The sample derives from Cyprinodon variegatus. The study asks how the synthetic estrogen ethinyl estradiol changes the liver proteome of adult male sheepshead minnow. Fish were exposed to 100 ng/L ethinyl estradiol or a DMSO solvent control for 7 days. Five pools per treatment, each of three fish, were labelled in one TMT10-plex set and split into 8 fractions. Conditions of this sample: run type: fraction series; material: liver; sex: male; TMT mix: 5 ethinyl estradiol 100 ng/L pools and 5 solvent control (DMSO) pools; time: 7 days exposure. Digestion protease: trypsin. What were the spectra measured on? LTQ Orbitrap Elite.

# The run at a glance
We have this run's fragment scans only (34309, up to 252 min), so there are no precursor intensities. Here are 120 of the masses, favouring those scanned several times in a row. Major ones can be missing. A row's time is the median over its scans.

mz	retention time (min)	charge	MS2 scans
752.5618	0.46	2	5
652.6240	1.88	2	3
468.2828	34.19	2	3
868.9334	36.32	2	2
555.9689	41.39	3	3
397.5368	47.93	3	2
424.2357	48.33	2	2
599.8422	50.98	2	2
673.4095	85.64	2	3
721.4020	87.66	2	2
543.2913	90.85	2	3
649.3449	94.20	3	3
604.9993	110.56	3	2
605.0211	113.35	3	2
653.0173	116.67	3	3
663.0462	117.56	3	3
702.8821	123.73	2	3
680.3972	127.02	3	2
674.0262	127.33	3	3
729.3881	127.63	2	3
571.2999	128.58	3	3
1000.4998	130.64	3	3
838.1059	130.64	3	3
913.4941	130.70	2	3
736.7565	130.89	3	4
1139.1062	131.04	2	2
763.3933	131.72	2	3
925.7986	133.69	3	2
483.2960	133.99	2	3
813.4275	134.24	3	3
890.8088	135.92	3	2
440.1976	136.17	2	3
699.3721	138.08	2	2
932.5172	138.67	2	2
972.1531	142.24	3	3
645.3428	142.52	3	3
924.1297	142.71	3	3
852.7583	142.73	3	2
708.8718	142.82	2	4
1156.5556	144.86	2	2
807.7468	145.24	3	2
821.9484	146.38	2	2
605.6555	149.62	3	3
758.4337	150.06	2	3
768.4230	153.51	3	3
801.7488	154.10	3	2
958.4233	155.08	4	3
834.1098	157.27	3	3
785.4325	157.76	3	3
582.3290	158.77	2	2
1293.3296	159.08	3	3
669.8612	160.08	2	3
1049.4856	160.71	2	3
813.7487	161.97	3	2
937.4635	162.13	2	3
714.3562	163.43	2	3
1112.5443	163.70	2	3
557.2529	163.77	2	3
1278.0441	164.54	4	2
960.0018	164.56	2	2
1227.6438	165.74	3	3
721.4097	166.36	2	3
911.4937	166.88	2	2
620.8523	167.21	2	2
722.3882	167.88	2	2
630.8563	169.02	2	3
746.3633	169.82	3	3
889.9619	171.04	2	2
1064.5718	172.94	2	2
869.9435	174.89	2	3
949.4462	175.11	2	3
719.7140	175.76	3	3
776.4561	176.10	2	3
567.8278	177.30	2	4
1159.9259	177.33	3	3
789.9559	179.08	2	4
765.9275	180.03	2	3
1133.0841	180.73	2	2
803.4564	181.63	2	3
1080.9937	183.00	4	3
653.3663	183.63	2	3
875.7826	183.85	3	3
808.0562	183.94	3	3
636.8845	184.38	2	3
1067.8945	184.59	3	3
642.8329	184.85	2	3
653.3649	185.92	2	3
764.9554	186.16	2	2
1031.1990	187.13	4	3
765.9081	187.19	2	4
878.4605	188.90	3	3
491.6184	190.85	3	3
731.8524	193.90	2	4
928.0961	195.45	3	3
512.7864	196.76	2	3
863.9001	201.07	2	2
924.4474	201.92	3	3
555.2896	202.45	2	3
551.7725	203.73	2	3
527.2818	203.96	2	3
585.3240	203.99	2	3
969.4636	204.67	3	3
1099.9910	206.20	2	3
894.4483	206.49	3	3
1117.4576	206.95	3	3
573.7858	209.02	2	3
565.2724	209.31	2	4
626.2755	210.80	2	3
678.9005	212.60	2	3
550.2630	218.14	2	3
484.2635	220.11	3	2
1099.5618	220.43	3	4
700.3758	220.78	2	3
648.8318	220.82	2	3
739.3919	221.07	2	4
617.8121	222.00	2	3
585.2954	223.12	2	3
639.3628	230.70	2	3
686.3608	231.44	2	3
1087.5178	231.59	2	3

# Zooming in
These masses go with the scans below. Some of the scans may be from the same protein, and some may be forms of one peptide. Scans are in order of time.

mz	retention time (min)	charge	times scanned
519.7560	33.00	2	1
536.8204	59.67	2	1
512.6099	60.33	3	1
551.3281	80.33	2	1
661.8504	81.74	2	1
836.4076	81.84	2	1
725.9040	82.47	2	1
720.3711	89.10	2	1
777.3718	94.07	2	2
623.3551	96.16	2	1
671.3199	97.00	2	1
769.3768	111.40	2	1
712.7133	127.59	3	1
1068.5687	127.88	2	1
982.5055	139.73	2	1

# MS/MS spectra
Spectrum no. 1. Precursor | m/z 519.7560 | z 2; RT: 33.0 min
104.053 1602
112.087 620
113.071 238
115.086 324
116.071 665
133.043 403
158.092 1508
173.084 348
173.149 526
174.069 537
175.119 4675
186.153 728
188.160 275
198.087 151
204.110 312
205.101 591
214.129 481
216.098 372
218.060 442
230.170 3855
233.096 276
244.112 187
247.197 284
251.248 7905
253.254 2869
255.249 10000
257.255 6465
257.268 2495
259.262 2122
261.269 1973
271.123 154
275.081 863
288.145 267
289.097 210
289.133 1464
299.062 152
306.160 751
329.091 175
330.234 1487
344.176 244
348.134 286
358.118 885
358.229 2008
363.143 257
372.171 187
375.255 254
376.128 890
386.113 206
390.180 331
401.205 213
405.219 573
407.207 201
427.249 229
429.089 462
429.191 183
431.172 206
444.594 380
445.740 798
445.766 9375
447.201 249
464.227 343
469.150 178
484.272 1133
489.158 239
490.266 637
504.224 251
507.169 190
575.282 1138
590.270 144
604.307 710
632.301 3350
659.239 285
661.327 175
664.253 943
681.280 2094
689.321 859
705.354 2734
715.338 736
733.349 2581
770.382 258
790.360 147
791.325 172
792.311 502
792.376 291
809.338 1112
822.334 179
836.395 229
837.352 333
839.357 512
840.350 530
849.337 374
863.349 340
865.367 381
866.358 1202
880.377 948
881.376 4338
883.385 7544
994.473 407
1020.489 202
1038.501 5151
Candidates:
1. [TMT6plex]-QC[Carbamidomethyl]GGTMR (almost certain, 98%)
From: Amine oxidase (A0A3Q2DHG4)
Assignments:
| m/z | ion |
|---|---|
| 104.053 | immonium M |
| 112.087 | immonium R-NH3 |
| 133.043 | immonium C(cam) |
| 158.092 | y1-NH3 |
| 175.119 | y1 |
| 198.087 | int(GGT-H2O) |
| 216.098 | int(GGT) |
| 230.170 | cleaved tag |
| 275.081 | int(C[Carbamidomethyl]GG) |
| 289.133 | y2-NH3 |
| 306.160 | y2 |
| 330.234 | a1 |
| 358.229 | b1 |
| 376.128 | int(C[Carbamidomethyl]GGT) |
| 390.180 | y3-NH3 |
| 407.207 | y3 |
| 447.201 | y4-NH3 |
| 464.227 | y4 |
| 490.266 | a2 |
| 504.224 | y5-NH3 |
| 575.282 | b3 |
| 604.307 | a4 |
| 632.301 | b4 |
| 664.253 | y6-NH3 |
| 681.280 | y6 |
| 705.354 | a5 |
| 715.338 | b5-H2O |
| 733.349 | b5 |
| 1038.501 | precursor |

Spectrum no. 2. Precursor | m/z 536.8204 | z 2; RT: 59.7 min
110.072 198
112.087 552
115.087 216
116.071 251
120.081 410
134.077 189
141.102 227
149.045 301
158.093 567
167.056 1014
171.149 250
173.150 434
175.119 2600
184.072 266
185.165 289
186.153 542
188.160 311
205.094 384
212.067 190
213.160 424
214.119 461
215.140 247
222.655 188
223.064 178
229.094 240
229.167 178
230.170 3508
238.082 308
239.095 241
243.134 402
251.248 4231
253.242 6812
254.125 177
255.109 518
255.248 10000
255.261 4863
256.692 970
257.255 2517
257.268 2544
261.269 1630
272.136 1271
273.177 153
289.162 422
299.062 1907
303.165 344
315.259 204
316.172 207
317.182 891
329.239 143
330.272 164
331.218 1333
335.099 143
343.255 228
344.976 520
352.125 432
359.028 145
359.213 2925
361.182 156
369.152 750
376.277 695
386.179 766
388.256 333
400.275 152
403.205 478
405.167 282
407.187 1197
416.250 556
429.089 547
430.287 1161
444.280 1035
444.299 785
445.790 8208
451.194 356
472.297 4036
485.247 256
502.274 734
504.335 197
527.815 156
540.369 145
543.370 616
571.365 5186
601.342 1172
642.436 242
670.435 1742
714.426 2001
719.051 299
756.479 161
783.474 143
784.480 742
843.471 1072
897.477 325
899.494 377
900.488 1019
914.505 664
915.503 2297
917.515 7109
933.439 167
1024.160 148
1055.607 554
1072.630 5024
Candidates:
1. [TMT6plex]-EIVVNNR (almost certain, 99%)
From: L-threonine 3-dehydrogenase, mitochondrial (A0A3Q2DTY4)
Assignments:
| m/z | ion |
|---|---|
| 112.087 | immonium R-NH3 |
| 158.093 | y1-NH3 |
| 175.119 | y1 |
| 230.170 | cleaved tag |
| 272.136 | y2-NH3 |
| 289.162 | y2 |
| 331.218 | a1 |
| 359.213 | b1 |
| 386.179 | y3-NH3 |
| 403.205 | y3 |
| 444.299 | a2 |
| 472.297 | b2 |
| 485.247 | y4-NH3 |
| 502.274 | y4 |
| 527.815 | precursor-H2O²⁺ |
| 543.370 | a3 |
| 571.365 | b3 |
| 601.342 | y5 |
| 642.436 | a4 |
| 670.435 | b4 |
| 714.426 | y6 |
| 756.479 | a5 |
| 784.480 | b5 |
| 1072.630 | precursor |

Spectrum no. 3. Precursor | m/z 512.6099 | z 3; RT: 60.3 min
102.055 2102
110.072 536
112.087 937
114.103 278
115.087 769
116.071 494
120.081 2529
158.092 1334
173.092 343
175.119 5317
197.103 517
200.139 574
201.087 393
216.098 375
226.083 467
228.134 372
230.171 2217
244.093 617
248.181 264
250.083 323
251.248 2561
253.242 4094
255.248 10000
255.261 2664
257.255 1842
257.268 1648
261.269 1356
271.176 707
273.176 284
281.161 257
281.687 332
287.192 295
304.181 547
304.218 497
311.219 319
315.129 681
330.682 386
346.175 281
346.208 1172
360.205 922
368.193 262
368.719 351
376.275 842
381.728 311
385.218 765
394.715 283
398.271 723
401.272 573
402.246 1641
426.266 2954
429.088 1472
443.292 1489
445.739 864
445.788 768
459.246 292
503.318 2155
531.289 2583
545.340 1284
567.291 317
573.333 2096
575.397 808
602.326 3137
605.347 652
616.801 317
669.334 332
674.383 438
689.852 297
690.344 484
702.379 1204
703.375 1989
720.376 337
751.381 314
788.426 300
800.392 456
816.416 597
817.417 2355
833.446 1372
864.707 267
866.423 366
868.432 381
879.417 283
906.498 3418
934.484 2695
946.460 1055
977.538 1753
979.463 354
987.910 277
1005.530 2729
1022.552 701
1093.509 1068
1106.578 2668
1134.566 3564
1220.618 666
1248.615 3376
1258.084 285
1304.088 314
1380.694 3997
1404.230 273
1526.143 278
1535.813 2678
Candidates:
1. [TMT6plex]-GRFENTAENLR (almost certain, 99%)
From: Apolipoprotein Ea (A0A3Q2CTE1)
Assignments:
| m/z | ion |
|---|---|
| 102.055 | immonium E |
| 112.087 | immonium R-NH3 |
| 120.081 | immonium F |
| 158.092 | y1-NH3 |
| 175.119 | y1 |
| 230.171 | cleaved tag |
| 271.176 | y2-NH3 |
| 287.192 | b1 |
| 315.129 | int(AEN) |
| 360.205 | b4²⁺ |
| 385.218 | y3-NH3 |
| 402.246 | y3 |
| 426.266 | b2-NH3 |
| 443.292 | b2 |
| 531.289 | y4 |
| 573.333 | b3-NH3 |
| 602.326 | y5 |
| 616.801 | y10-NH3²⁺ |
| 702.379 | b4-NH3 |
| 703.375 | y6 |
| 800.392 | y7-NH3 |
| 816.416 | b5-NH3 |
| 817.417 | y7 |
| 833.446 | b5 |
| 946.460 | y8 |
| 977.538 | a7 |
| 1005.530 | b7 |
| 1106.578 | a8 |
| 1134.566 | b8 |
| 1220.618 | a9 |
| 1248.615 | b9 |
| 1535.813 | precursor |

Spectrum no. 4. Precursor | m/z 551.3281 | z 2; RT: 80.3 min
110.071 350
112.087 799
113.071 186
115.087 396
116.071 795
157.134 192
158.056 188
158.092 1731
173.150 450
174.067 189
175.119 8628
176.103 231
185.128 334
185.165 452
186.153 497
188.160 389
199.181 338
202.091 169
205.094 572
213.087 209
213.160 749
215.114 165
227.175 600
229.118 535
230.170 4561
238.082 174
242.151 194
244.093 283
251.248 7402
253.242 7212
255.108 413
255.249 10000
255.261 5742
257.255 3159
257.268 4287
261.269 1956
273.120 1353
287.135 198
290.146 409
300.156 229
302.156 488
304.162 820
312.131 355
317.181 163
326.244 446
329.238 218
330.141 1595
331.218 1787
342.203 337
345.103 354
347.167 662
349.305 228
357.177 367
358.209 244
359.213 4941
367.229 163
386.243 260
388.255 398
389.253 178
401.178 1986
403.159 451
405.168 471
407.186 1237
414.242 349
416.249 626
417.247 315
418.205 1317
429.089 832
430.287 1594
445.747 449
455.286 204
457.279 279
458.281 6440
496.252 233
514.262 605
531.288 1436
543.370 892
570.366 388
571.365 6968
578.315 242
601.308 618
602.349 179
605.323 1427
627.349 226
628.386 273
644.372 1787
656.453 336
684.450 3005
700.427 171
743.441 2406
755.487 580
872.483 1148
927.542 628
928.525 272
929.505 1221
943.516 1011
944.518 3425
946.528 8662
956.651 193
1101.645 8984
Candidates:
1. [TMT6plex]-EVILAGDR (almost certain, 98%)
From: ADP-ribosylation factor-like 6 interacting protein 1 (A0A3Q2CC46)
Assignments:
| m/z | ion |
|---|---|
| 112.087 | immonium R-NH3 |
| 158.092 | y1-NH3 |
| 175.119 | y1 |
| 230.170 | cleaved tag |
| 242.151 | int(LAG) |
| 244.093 | int(AGD) |
| 273.120 | y2-NH3 |
| 290.146 | y2 |
| 326.244 | int(VIL) |
| 330.141 | y3-NH3 |
| 331.218 | a1 |
| 347.167 | y3 |
| 357.177 | int(LAGD) |
| 359.213 | b1 |
| 401.178 | y4-NH3 |
| 418.205 | y4 |
| 430.287 | a2 |
| 458.281 | b2 |
| 514.262 | y5-NH3 |
| 531.288 | y5 |
| 543.370 | a3 |
| 571.365 | b3 |
| 627.349 | y6-NH3 |
| 644.372 | y6 |
| 656.453 | a4 |
| 684.450 | b4 |
| 743.441 | y7 |
| 755.487 | b5 |
| 927.542 | b7 |
| 1101.645 | precursor |

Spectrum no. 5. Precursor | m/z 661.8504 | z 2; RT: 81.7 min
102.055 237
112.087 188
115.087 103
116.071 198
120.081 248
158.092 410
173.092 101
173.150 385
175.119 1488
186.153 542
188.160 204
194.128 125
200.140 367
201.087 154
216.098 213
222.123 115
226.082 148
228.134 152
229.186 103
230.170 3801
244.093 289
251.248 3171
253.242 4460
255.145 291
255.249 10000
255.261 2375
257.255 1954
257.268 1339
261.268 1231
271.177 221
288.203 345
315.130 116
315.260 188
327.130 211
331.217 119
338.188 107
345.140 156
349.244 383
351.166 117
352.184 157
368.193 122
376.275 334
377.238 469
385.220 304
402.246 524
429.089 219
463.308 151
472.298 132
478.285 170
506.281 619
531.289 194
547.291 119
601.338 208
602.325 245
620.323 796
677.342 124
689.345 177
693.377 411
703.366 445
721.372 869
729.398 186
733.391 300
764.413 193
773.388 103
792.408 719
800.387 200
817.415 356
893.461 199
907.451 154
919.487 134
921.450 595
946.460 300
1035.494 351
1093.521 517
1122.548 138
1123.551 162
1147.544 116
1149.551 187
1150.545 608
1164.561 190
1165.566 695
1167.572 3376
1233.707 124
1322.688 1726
Against scan 3, this peptide measures about 213.12 Da lighter. The peaks in common include scan 3's y1, y3, y4, y5, y6, y7 and y8. Moved by the same mass: scan 3's b5 to 620.323 (b3 here), b7 to 792.408 (b5 here), b8 to 921.450 (b6 here), b9 to 1035.494 (b7 here).
Candidates:
1. [TMT6plex]-FENTAENLR (almost certain, 99%)
From: Apolipoprotein Ea (A0A3Q2CTE1)
Assignments:
| m/z | ion |
|---|---|
| 102.055 | immonium E |
| 112.087 | immonium R-NH3 |
| 120.081 | immonium F |
| 158.092 | y1-NH3 |
| 175.119 | y1 |
| 230.170 | cleaved tag |
| 271.177 | y2-NH3 |
| 288.203 | y2 |
| 349.244 | a1 |
| 377.238 | b1 |
| 385.220 | y3-NH3 |
| 402.246 | y3 |
| 478.285 | a2 |
| 506.281 | b2 |
| 531.289 | y4 |
| 602.325 | y5 |
| 620.323 | b3 |
| 693.377 | a4 |
| 703.366 | y6 |
| 721.372 | b4 |
| 764.413 | a5 |
| 792.408 | b5 |
| 800.387 | y7-NH3 |
| 817.415 | y7 |
| 893.461 | a6 |
| 921.450 | b6 |
| 946.460 | y8 |
| 1035.494 | b7 |
| 1322.688 | precursor |

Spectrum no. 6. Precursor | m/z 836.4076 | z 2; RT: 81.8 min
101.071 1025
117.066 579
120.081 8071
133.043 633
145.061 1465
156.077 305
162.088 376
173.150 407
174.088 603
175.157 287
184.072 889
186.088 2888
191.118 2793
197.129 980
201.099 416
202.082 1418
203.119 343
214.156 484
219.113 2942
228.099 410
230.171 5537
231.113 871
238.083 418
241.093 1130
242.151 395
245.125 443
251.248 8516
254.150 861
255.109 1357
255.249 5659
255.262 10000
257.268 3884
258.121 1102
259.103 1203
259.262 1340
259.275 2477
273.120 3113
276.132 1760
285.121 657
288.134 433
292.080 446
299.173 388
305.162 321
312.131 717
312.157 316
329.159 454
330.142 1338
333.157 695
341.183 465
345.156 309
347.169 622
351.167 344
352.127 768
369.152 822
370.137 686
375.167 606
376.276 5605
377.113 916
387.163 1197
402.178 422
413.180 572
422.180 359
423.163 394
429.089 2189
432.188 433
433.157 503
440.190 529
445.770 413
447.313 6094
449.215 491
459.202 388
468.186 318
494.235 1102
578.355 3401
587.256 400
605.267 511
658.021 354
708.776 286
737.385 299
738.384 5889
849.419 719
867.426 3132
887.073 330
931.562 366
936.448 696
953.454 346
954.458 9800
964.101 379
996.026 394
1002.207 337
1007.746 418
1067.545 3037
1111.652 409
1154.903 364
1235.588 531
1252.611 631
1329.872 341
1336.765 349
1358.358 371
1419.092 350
Candidates:
1. FAGGSGQISEC[Carbamidomethyl]MAK[TMT6plex] (almost certain, 99%)
From: Amine oxidase (A0A3Q2DHG4)
Assignments:
| m/z | ion |
|---|---|
| 101.071 | immonium Q |
| 117.066 | int(GS-CO) |
| 120.081 | immonium F |
| 133.043 | immonium C(cam) |
| 145.061 | int(GS) |
| 184.072 | int(GGS-H2O) |
| 186.088 | int(GQ) |
| 191.118 | a2 |
| 201.099 | b2-H2O |
| 202.082 | int(GGS) |
| 214.156 | int(QI-CO) |
| 219.113 | b2 |
| 230.171 | cleaved tag |
| 242.151 | int(QI) |
| 255.109 | int(SGQ-H2O) |
| 258.121 | b3-H2O |
| 259.103 | int(GGSG) |
| 273.120 | int(SGQ) |
| 276.132 | b3 |
| 292.080 | int(C[Carbamidomethyl]M) |
| 299.173 | int(GQI) |
| 305.162 | a4 |
| 330.142 | int(GSGQ) |
| 333.157 | b4 |
| 376.276 | y1 |
| 377.113 | int(SEC[Carbamidomethyl]) |
| 402.178 | b5-H2O |
| 447.313 | y2 |
| 459.202 | b6-H2O |
| 578.355 | y3 |
| 587.256 | b7-H2O |
| 605.267 | b7 |
| 738.384 | y4 |
| 849.419 | y5-H2O |
| 867.426 | y5 |
| 936.448 | y6-H2O |
| 954.458 | y6 |
| 1067.545 | y7 |
| 1235.588 | y9-NH3 |
| 1252.611 | y9 |

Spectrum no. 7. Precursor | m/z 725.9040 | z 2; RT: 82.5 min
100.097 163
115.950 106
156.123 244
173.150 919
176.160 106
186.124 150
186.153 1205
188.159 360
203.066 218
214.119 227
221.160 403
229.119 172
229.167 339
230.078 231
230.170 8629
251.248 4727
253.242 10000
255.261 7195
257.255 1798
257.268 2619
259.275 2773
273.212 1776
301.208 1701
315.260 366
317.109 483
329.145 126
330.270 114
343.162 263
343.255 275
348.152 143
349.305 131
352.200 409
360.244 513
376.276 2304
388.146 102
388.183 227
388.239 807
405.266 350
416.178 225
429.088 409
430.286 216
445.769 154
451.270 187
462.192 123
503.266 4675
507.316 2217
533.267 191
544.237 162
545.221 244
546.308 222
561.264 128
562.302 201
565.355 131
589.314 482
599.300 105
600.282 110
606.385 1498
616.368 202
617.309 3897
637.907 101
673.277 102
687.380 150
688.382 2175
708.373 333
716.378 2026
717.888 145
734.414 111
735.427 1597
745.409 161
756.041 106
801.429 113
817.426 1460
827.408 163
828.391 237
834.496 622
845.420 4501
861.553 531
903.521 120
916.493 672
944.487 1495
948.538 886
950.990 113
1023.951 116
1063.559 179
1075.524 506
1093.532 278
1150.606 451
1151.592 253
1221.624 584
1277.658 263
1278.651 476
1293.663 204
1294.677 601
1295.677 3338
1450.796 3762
Candidates:
1. [TMT6plex]-ASDNVEVMK[TMT6plex] (almost certain, 99%)
From: Apolipoprotein Ea (A0A3Q2CTE1)
Assignments:
| m/z | ion |
|---|---|
| 230.170 | cleaved tag |
| 273.212 | a1 |
| 301.208 | b1 |
| 317.109 | int(SDN) |
| 329.145 | int(DNV) |
| 343.162 | int(NVE) |
| 360.244 | a2 |
| 376.276 | y1 |
| 388.239 | b2 |
| 416.178 | int(SDNV) |
| 503.266 | b3 |
| 507.316 | y2 |
| 589.314 | a4 |
| 599.300 | b4-H2O |
| 600.282 | b4-NH3 |
| 606.385 | y3 |
| 617.309 | b4 |
| 688.382 | a5 |
| 716.378 | b5 |
| 735.427 | y4 |
| 817.426 | a6 |
| 827.408 | b6-H2O |
| 828.391 | b6-NH3 |
| 834.496 | y5 |
| 845.420 | b6 |
| 916.493 | a7 |
| 944.487 | b7 |
| 948.538 | y6 |
| 1063.559 | y7 |
| 1075.524 | b8 |
| 1150.606 | y8 |
| 1450.796 | precursor |

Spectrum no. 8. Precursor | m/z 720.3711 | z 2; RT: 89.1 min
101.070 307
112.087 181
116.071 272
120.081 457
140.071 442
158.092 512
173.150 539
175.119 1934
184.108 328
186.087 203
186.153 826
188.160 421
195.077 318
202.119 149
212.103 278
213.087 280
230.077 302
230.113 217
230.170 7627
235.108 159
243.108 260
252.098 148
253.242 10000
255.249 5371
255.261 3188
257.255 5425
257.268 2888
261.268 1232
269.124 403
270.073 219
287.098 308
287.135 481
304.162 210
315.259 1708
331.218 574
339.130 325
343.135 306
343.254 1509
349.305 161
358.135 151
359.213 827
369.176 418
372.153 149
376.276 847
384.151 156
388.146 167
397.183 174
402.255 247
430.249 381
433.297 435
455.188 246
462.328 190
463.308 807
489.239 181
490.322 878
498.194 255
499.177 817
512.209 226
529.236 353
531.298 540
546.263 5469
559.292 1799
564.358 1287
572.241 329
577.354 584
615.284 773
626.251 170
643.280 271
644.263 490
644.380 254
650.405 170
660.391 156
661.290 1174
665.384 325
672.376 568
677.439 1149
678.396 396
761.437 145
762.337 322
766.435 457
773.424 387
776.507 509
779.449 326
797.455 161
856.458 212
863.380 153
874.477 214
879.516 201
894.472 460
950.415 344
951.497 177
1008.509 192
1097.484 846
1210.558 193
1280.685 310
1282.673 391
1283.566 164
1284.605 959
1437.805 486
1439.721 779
Candidates:
1. [TMT6plex]-IFSTTN[Deamidated]GGQER (almost certain, 99%)
From: Amine oxidase (A0A3Q2DHG4)
Assignments:
| m/z | ion |
|---|---|
| 101.070 | immonium Q |
| 112.087 | immonium R-NH3 |
| 120.081 | immonium F |
| 158.092 | y1-NH3 |
| 175.119 | y1 |
| 230.077 | int(N[Deamidated]GG) |
| 230.170 | cleaved tag |
| 243.108 | int(GGQ) |
| 287.135 | y2-NH3 |
| 304.162 | y2 |
| 315.259 | a1 |
| 343.254 | b1 |
| 358.135 | int(N[Deamidated]GGQ) |
| 372.153 | int(GGQE) |
| 462.328 | a2 |
| 489.239 | y4 |
| 490.322 | b2 |
| 529.236 | y5-NH3 |
| 546.263 | y5 |
| 577.354 | b3 |
| 643.280 | y6-H2O |
| 644.263 | y6-NH3 |
| 650.405 | a4 |
| 660.391 | b4-H2O |
| 661.290 | y6 |
| 678.396 | b4 |
| 761.437 | b5-H2O |
| 762.337 | y7 |
| 779.449 | b5 |
| 863.380 | y8 |
| 894.472 | b6 |
| 950.415 | y9 |
| 951.497 | b7 |
| 1008.509 | b8 |
| 1097.484 | y10 |

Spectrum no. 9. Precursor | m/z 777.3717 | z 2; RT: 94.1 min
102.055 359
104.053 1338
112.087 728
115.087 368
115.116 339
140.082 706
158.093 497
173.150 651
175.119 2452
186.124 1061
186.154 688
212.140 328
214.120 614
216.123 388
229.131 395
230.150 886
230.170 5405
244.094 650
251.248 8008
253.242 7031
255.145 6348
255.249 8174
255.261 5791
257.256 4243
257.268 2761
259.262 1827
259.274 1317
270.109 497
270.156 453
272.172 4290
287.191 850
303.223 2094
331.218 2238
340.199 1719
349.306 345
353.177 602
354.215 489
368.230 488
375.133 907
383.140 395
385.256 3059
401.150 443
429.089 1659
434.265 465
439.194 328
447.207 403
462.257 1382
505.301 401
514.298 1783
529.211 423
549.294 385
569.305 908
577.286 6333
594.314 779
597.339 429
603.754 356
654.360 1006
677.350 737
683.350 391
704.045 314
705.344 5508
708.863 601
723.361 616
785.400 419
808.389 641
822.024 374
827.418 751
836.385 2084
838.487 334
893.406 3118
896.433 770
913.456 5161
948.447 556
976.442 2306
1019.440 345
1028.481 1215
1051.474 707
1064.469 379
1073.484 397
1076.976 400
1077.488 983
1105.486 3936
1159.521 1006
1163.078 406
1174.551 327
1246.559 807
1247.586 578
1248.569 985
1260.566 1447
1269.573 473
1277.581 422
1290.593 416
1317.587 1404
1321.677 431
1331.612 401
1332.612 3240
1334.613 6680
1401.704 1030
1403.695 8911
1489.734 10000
Candidates:
1. [TMT6plex]-TMDQMGM[Oxidation]EIPR (almost certain, 99%)
From: Amine oxidase (A0A3Q2DHG4)
Assignments:
| m/z | ion |
|---|---|
| 102.055 | immonium E |
| 104.053 | immonium M |
| 112.087 | immonium R-NH3 |
| 158.093 | y1-NH3 |
| 175.119 | y1 |
| 230.170 | cleaved tag |
| 255.145 | y2-NH3 |
| 272.172 | y2 |
| 303.223 | a1 |
| 331.218 | b1 |
| 368.230 | y3-NH3 |
| 375.133 | int(MDQ) |
| 385.256 | y3 |
| 434.265 | a2 |
| 462.257 | b2 |
| 514.298 | y4 |
| 549.294 | a3 |
| 577.286 | b3 |
| 597.339 | y5-CH4SO |
| 603.754 | y10-NH3²⁺ |
| 654.360 | y6-CH4SO |
| 677.350 | a4 |
| 705.344 | b4 |
| 785.400 | y7-CH4SO |
| 808.389 | a5 |
| 836.385 | b5 |
| 893.406 | b6 |
| 913.456 | y8-CH4SO |
| 976.442 | b7-CH4SO |
| 1028.481 | y9-CH4SO |
| 1105.486 | b8-CH4SO |
| 1159.521 | y10-CH4SO |

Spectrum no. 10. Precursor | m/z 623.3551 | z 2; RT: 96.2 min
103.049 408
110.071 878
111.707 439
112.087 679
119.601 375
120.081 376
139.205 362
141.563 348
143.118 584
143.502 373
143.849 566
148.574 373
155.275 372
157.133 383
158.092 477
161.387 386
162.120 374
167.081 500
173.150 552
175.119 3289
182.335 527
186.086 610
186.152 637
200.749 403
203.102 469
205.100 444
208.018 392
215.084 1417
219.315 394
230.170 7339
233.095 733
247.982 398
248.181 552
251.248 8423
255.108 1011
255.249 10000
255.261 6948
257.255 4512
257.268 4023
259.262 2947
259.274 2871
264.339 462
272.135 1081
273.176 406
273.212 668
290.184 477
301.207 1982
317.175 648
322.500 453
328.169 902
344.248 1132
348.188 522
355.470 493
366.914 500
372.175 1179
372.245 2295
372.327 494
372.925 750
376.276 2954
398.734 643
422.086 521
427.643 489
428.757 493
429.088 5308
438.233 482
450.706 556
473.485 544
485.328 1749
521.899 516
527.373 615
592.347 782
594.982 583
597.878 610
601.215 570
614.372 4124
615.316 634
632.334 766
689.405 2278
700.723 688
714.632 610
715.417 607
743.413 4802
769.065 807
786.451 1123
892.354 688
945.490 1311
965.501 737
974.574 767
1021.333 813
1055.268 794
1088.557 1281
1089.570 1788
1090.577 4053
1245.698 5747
Candidates:
1. [TMT6plex]-AALEELTNR (more likely than not, 70%)
2. something unlisted (less likely, 30%)
From: Coronin (A0A3Q2CVV6), if the peptide is right
Assignments:
| m/z | ion |
|---|---|
| 112.087 | immonium R-NH3 |
| 158.092 | y1-NH3 |
| 175.119 | y1 |
| 230.170 | cleaved tag |
| 272.135 | y2-NH3 |
| 273.212 | a1 |
| 301.207 | b1 |
| 344.248 | a2 |
| 372.245 | b2 |
| 485.328 | b3 |
| 614.372 | b4 |
| 632.334 | y5 |
| 715.417 | a5 |
| 743.413 | b5 |
| 945.490 | y8 |
| 1245.698 | precursor |

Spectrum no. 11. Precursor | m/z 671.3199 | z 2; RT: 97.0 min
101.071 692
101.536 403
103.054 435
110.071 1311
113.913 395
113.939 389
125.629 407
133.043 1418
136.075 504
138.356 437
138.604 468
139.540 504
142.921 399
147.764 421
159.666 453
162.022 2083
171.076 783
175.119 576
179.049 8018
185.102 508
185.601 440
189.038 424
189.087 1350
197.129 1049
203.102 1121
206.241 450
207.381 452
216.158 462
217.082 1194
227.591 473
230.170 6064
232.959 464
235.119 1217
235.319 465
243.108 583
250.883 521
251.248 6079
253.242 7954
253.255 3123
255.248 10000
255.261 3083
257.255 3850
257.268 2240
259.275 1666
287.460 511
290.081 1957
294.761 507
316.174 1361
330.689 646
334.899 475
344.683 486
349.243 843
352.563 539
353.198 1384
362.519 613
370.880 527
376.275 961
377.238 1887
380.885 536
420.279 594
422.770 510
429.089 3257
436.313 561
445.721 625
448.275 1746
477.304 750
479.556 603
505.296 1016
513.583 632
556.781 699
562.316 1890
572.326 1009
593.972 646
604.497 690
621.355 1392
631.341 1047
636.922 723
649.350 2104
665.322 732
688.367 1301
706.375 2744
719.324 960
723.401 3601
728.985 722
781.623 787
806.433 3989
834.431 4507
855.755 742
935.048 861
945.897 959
Candidates:
1. [TMT6plex]-FAGGSGQISEC[Carbamidomethyl] (almost certain, 99%)
From: Amine oxidase (A0A3Q2DHG4)
Assignments:
| m/z | ion |
|---|---|
| 101.071 | immonium Q |
| 133.043 | immonium C(cam) |
| 179.049 | y1 |
| 230.170 | cleaved tag |
| 290.081 | y2-H2O |
| 349.243 | a1 |
| 377.238 | b1 |
| 420.279 | a2 |
| 448.275 | b2 |
| 477.304 | a3 |
| 505.296 | b3 |
| 562.316 | b4 |
| 621.355 | a5 |
| 631.341 | b5-H2O |
| 649.350 | b5 |
| 688.367 | b6-H2O |
| 706.375 | b6 |
| 806.433 | a7 |
| 834.431 | b7 |

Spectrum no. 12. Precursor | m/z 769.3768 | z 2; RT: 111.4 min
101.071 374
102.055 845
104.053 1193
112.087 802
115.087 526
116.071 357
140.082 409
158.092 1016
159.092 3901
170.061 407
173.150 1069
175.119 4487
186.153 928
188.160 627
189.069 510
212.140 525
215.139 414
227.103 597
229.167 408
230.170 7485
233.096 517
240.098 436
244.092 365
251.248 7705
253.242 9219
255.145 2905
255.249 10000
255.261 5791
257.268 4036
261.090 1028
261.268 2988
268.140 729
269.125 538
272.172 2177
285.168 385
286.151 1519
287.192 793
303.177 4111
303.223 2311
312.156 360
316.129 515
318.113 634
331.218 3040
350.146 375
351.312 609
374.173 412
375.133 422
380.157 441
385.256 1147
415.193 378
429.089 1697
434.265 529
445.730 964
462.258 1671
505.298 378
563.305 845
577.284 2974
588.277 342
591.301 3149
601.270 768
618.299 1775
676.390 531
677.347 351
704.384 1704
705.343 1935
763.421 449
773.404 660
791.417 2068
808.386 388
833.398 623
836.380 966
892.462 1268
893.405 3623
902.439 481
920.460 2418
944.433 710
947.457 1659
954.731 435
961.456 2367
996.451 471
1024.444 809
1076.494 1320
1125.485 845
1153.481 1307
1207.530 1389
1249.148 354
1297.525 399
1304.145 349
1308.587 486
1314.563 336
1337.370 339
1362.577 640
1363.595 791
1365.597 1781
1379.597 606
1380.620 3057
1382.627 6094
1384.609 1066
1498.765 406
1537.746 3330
Compared with scan 9, this peptide measures about 15.99 Da lighter. Shared peaks include scan 9's b2, b3, b4, b5, b6, y1, y2 and y3.
Candidates:
1. [TMT6plex]-TMDQMGMEIPR (almost certain, 99%)
From: Amine oxidase (A0A3Q2DHG4)
Assignments:
| m/z | ion |
|---|---|
| 101.071 | immonium Q |
| 102.055 | immonium E |
| 104.053 | immonium M |
| 112.087 | immonium R-NH3 |
| 158.092 | y1-NH3 |
| 175.119 | y1 |
| 230.170 | cleaved tag |
| 255.145 | y2-NH3 |
| 272.172 | y2 |
| 303.223 | a1 |
| 318.113 | int(GME) |
| 331.218 | b1 |
| 374.173 | int(MEI) |
| 375.133 | int(MDQ) |
| 385.256 | y3 |
| 434.265 | a2 |
| 462.258 | b2 |
| 577.284 | b3 |
| 677.347 | a4 |
| 705.343 | b4 |
| 808.386 | a5 |
| 833.398 | y7 |
| 836.380 | b5 |
| 893.405 | b6 |
| 944.433 | y8-NH3 |
| 961.456 | y8 |
| 996.451 | a7 |
| 1024.444 | b7 |
| 1076.494 | y9 |
| 1125.485 | a8 |
| 1153.481 | b8 |
| 1207.530 | y10 |
| 1537.746 | precursor |

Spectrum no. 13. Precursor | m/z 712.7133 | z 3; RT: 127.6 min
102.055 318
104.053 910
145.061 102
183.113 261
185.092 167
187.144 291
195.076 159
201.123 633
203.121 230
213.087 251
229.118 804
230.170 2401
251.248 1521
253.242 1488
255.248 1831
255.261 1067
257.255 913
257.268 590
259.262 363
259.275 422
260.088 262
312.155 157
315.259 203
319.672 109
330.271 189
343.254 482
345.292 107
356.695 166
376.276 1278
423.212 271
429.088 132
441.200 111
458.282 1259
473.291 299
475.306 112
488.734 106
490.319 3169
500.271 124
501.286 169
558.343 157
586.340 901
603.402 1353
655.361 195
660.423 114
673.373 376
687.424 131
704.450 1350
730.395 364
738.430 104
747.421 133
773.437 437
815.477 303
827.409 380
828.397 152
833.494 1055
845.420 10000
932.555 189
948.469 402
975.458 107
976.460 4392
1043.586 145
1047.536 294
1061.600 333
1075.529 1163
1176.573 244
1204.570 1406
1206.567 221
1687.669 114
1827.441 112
Candidates:
1. [TMT6plex]-IDQSGDMVEVETLNK[TMT6plex] (almost certain, 99%)
From: Amine oxidase (A0A3Q2DHG4)
Assignments:
| m/z | ion |
|---|---|
| 102.055 | immonium E |
| 104.053 | immonium M |
| 145.061 | int(SG) |
| 201.123 | int(VE-CO) |
| 229.118 | int(VE) |
| 230.170 | cleaved tag |
| 260.088 | int(SGD) |
| 315.259 | a1 |
| 343.254 | b1 |
| 376.276 | y1 |
| 458.282 | b2 |
| 473.291 | y2-NH3 |
| 490.319 | y2 |
| 558.343 | a3 |
| 586.340 | b3 |
| 603.402 | y3 |
| 655.361 | b4-H2O |
| 673.373 | b4 |
| 687.424 | y4-NH3 |
| 704.450 | y4 |
| 730.395 | b5 |
| 815.477 | y5-H2O |
| 827.409 | b6-H2O |
| 828.397 | b6-NH3 |
| 833.494 | y5 |
| 845.420 | b6 |
| 932.555 | y6 |
| 948.469 | a7 |
| 976.460 | b7 |
| 1043.586 | y7-H2O |
| 1047.536 | a8 |
| 1061.600 | y7 |
| 1075.529 | b8 |
| 1176.573 | a9 |
| 1204.570 | b9 |

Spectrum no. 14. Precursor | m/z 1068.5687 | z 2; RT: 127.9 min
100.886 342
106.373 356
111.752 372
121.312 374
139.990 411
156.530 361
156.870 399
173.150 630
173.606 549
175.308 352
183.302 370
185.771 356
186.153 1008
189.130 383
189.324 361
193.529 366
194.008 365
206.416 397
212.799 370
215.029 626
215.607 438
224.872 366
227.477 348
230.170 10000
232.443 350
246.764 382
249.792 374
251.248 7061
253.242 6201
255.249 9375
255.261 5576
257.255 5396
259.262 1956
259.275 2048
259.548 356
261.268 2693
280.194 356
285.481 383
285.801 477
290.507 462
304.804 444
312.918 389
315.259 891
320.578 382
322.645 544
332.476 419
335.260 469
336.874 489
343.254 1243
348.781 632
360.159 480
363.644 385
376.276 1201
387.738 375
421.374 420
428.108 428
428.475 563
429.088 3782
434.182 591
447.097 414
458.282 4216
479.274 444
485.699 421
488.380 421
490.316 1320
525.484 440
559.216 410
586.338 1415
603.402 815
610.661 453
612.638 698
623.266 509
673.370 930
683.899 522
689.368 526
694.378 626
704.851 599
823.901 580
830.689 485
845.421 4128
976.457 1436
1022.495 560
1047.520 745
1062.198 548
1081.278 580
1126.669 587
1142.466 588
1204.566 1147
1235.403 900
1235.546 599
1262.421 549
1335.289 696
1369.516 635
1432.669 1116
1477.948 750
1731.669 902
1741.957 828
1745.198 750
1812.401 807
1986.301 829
The same neutral mass as scan 13, in a different charge state and at about the same time. The peaks in common include that scan's b3, b4, b6, b7, b9, y1, y2 and y3.
Candidates:
1. [TMT6plex]-IDQSGDMVEVETLNK[TMT6plex] (almost certain, 99%)
From: Amine oxidase (A0A3Q2DHG4)
Assignments:
| m/z | ion |
|---|---|
| 230.170 | cleaved tag |
| 315.259 | a1 |
| 343.254 | b1 |
| 376.276 | y1 |
| 458.282 | b2 |
| 490.316 | y2 |
| 586.338 | b3 |
| 603.402 | y3 |
| 673.370 | b4 |
| 845.421 | b6 |
| 976.457 | b7 |
| 1204.566 | b9 |
| 1432.669 | b11 |

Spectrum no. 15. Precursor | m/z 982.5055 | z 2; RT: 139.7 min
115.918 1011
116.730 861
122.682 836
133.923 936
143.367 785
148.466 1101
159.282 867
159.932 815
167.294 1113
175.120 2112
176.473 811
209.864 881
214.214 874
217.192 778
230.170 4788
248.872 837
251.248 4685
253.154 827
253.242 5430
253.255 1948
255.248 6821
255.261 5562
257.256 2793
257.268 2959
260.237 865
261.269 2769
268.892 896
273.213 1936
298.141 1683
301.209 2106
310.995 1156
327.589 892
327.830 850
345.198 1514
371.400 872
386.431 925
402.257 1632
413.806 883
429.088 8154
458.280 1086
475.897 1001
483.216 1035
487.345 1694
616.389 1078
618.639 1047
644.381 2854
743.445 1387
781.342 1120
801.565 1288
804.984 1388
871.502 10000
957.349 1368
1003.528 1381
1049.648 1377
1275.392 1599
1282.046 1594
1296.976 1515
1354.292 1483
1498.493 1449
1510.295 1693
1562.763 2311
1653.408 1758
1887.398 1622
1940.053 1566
Candidates:
1. [TMT6plex]-ATLEVMEAPAESLSMR (more likely than not, 70%)
2. something unlisted (less likely, 30%)
From: L-threonine 3-dehydrogenase, mitochondrial (A0A3Q2DTY4), if the peptide is right
Assignments:
| m/z | ion |
|---|---|
| 175.120 | y1 |
| 230.170 | cleaved tag |
| 273.213 | a1 |
| 301.209 | b1 |
| 402.257 | b2 |
| 487.345 | a3 |
| 616.389 | a4 |
| 644.381 | b4 |
| 743.445 | b5 |
| 1003.528 | b7 |
| 1562.763 | y14 |

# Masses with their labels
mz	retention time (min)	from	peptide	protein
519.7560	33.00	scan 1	[TMT6plex]-QC[Carbamidomethyl]GGTMR	Amine oxidase (A0A3Q2DHG4)
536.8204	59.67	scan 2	[TMT6plex]-EIVVNNR	L-threonine 3-dehydrogenase, mitochondrial (A0A3Q2DTY4)
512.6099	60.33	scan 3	[TMT6plex]-GRFENTAENLR	Apolipoprotein Ea (A0A3Q2CTE1)
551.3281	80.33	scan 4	[TMT6plex]-EVILAGDR	ADP-ribosylation factor-like 6 interacting protein 1 (A0A3Q2CC46)
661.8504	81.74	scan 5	[TMT6plex]-FENTAENLR	Apolipoprotein Ea (A0A3Q2CTE1)
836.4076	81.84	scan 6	FAGGSGQISEC[Carbamidomethyl]MAK[TMT6plex]	Amine oxidase (A0A3Q2DHG4)
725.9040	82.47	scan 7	[TMT6plex]-ASDNVEVMK[TMT6plex]	Apolipoprotein Ea (A0A3Q2CTE1)
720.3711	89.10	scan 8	[TMT6plex]-IFSTTN[Deamidated]GGQER	Amine oxidase (A0A3Q2DHG4)
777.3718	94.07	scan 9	[TMT6plex]-TMDQMGM[Oxidation]EIPR	Amine oxidase (A0A3Q2DHG4)
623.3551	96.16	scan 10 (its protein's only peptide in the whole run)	[TMT6plex]-AALEELTNR (uncertain)	Coronin (A0A3Q2CVV6), if the peptide is right (rests on one peptide)
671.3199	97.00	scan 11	[TMT6plex]-FAGGSGQISEC[Carbamidomethyl]	Amine oxidase (A0A3Q2DHG4)
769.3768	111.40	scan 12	[TMT6plex]-TMDQMGMEIPR	Amine oxidase (A0A3Q2DHG4)
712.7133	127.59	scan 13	[TMT6plex]-IDQSGDMVEVETLNK[TMT6plex]	Amine oxidase (A0A3Q2DHG4)
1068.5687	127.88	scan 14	[TMT6plex]-IDQSGDMVEVETLNK[TMT6plex]	Amine oxidase (A0A3Q2DHG4)
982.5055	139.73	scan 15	[TMT6plex]-ATLEVMEAPAESLSMR (uncertain)	L-threonine 3-dehydrogenase, mitochondrial (A0A3Q2DTY4), if the peptide is right

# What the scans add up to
- Scans 1, 6, 8, 9, 11, 12, 13 and 14: 6 peptides of Amine oxidase (A0A3Q2DHG4). These scans cover residues 101-111, 171-188, 190-203 and 218-232 of its 464 residues.
- Scans 3, 5 and 7: 3 peptides of Apolipoprotein Ea (A0A3Q2CTE1). These scans cover residues 183-191 and 236-246 of its 271 residues.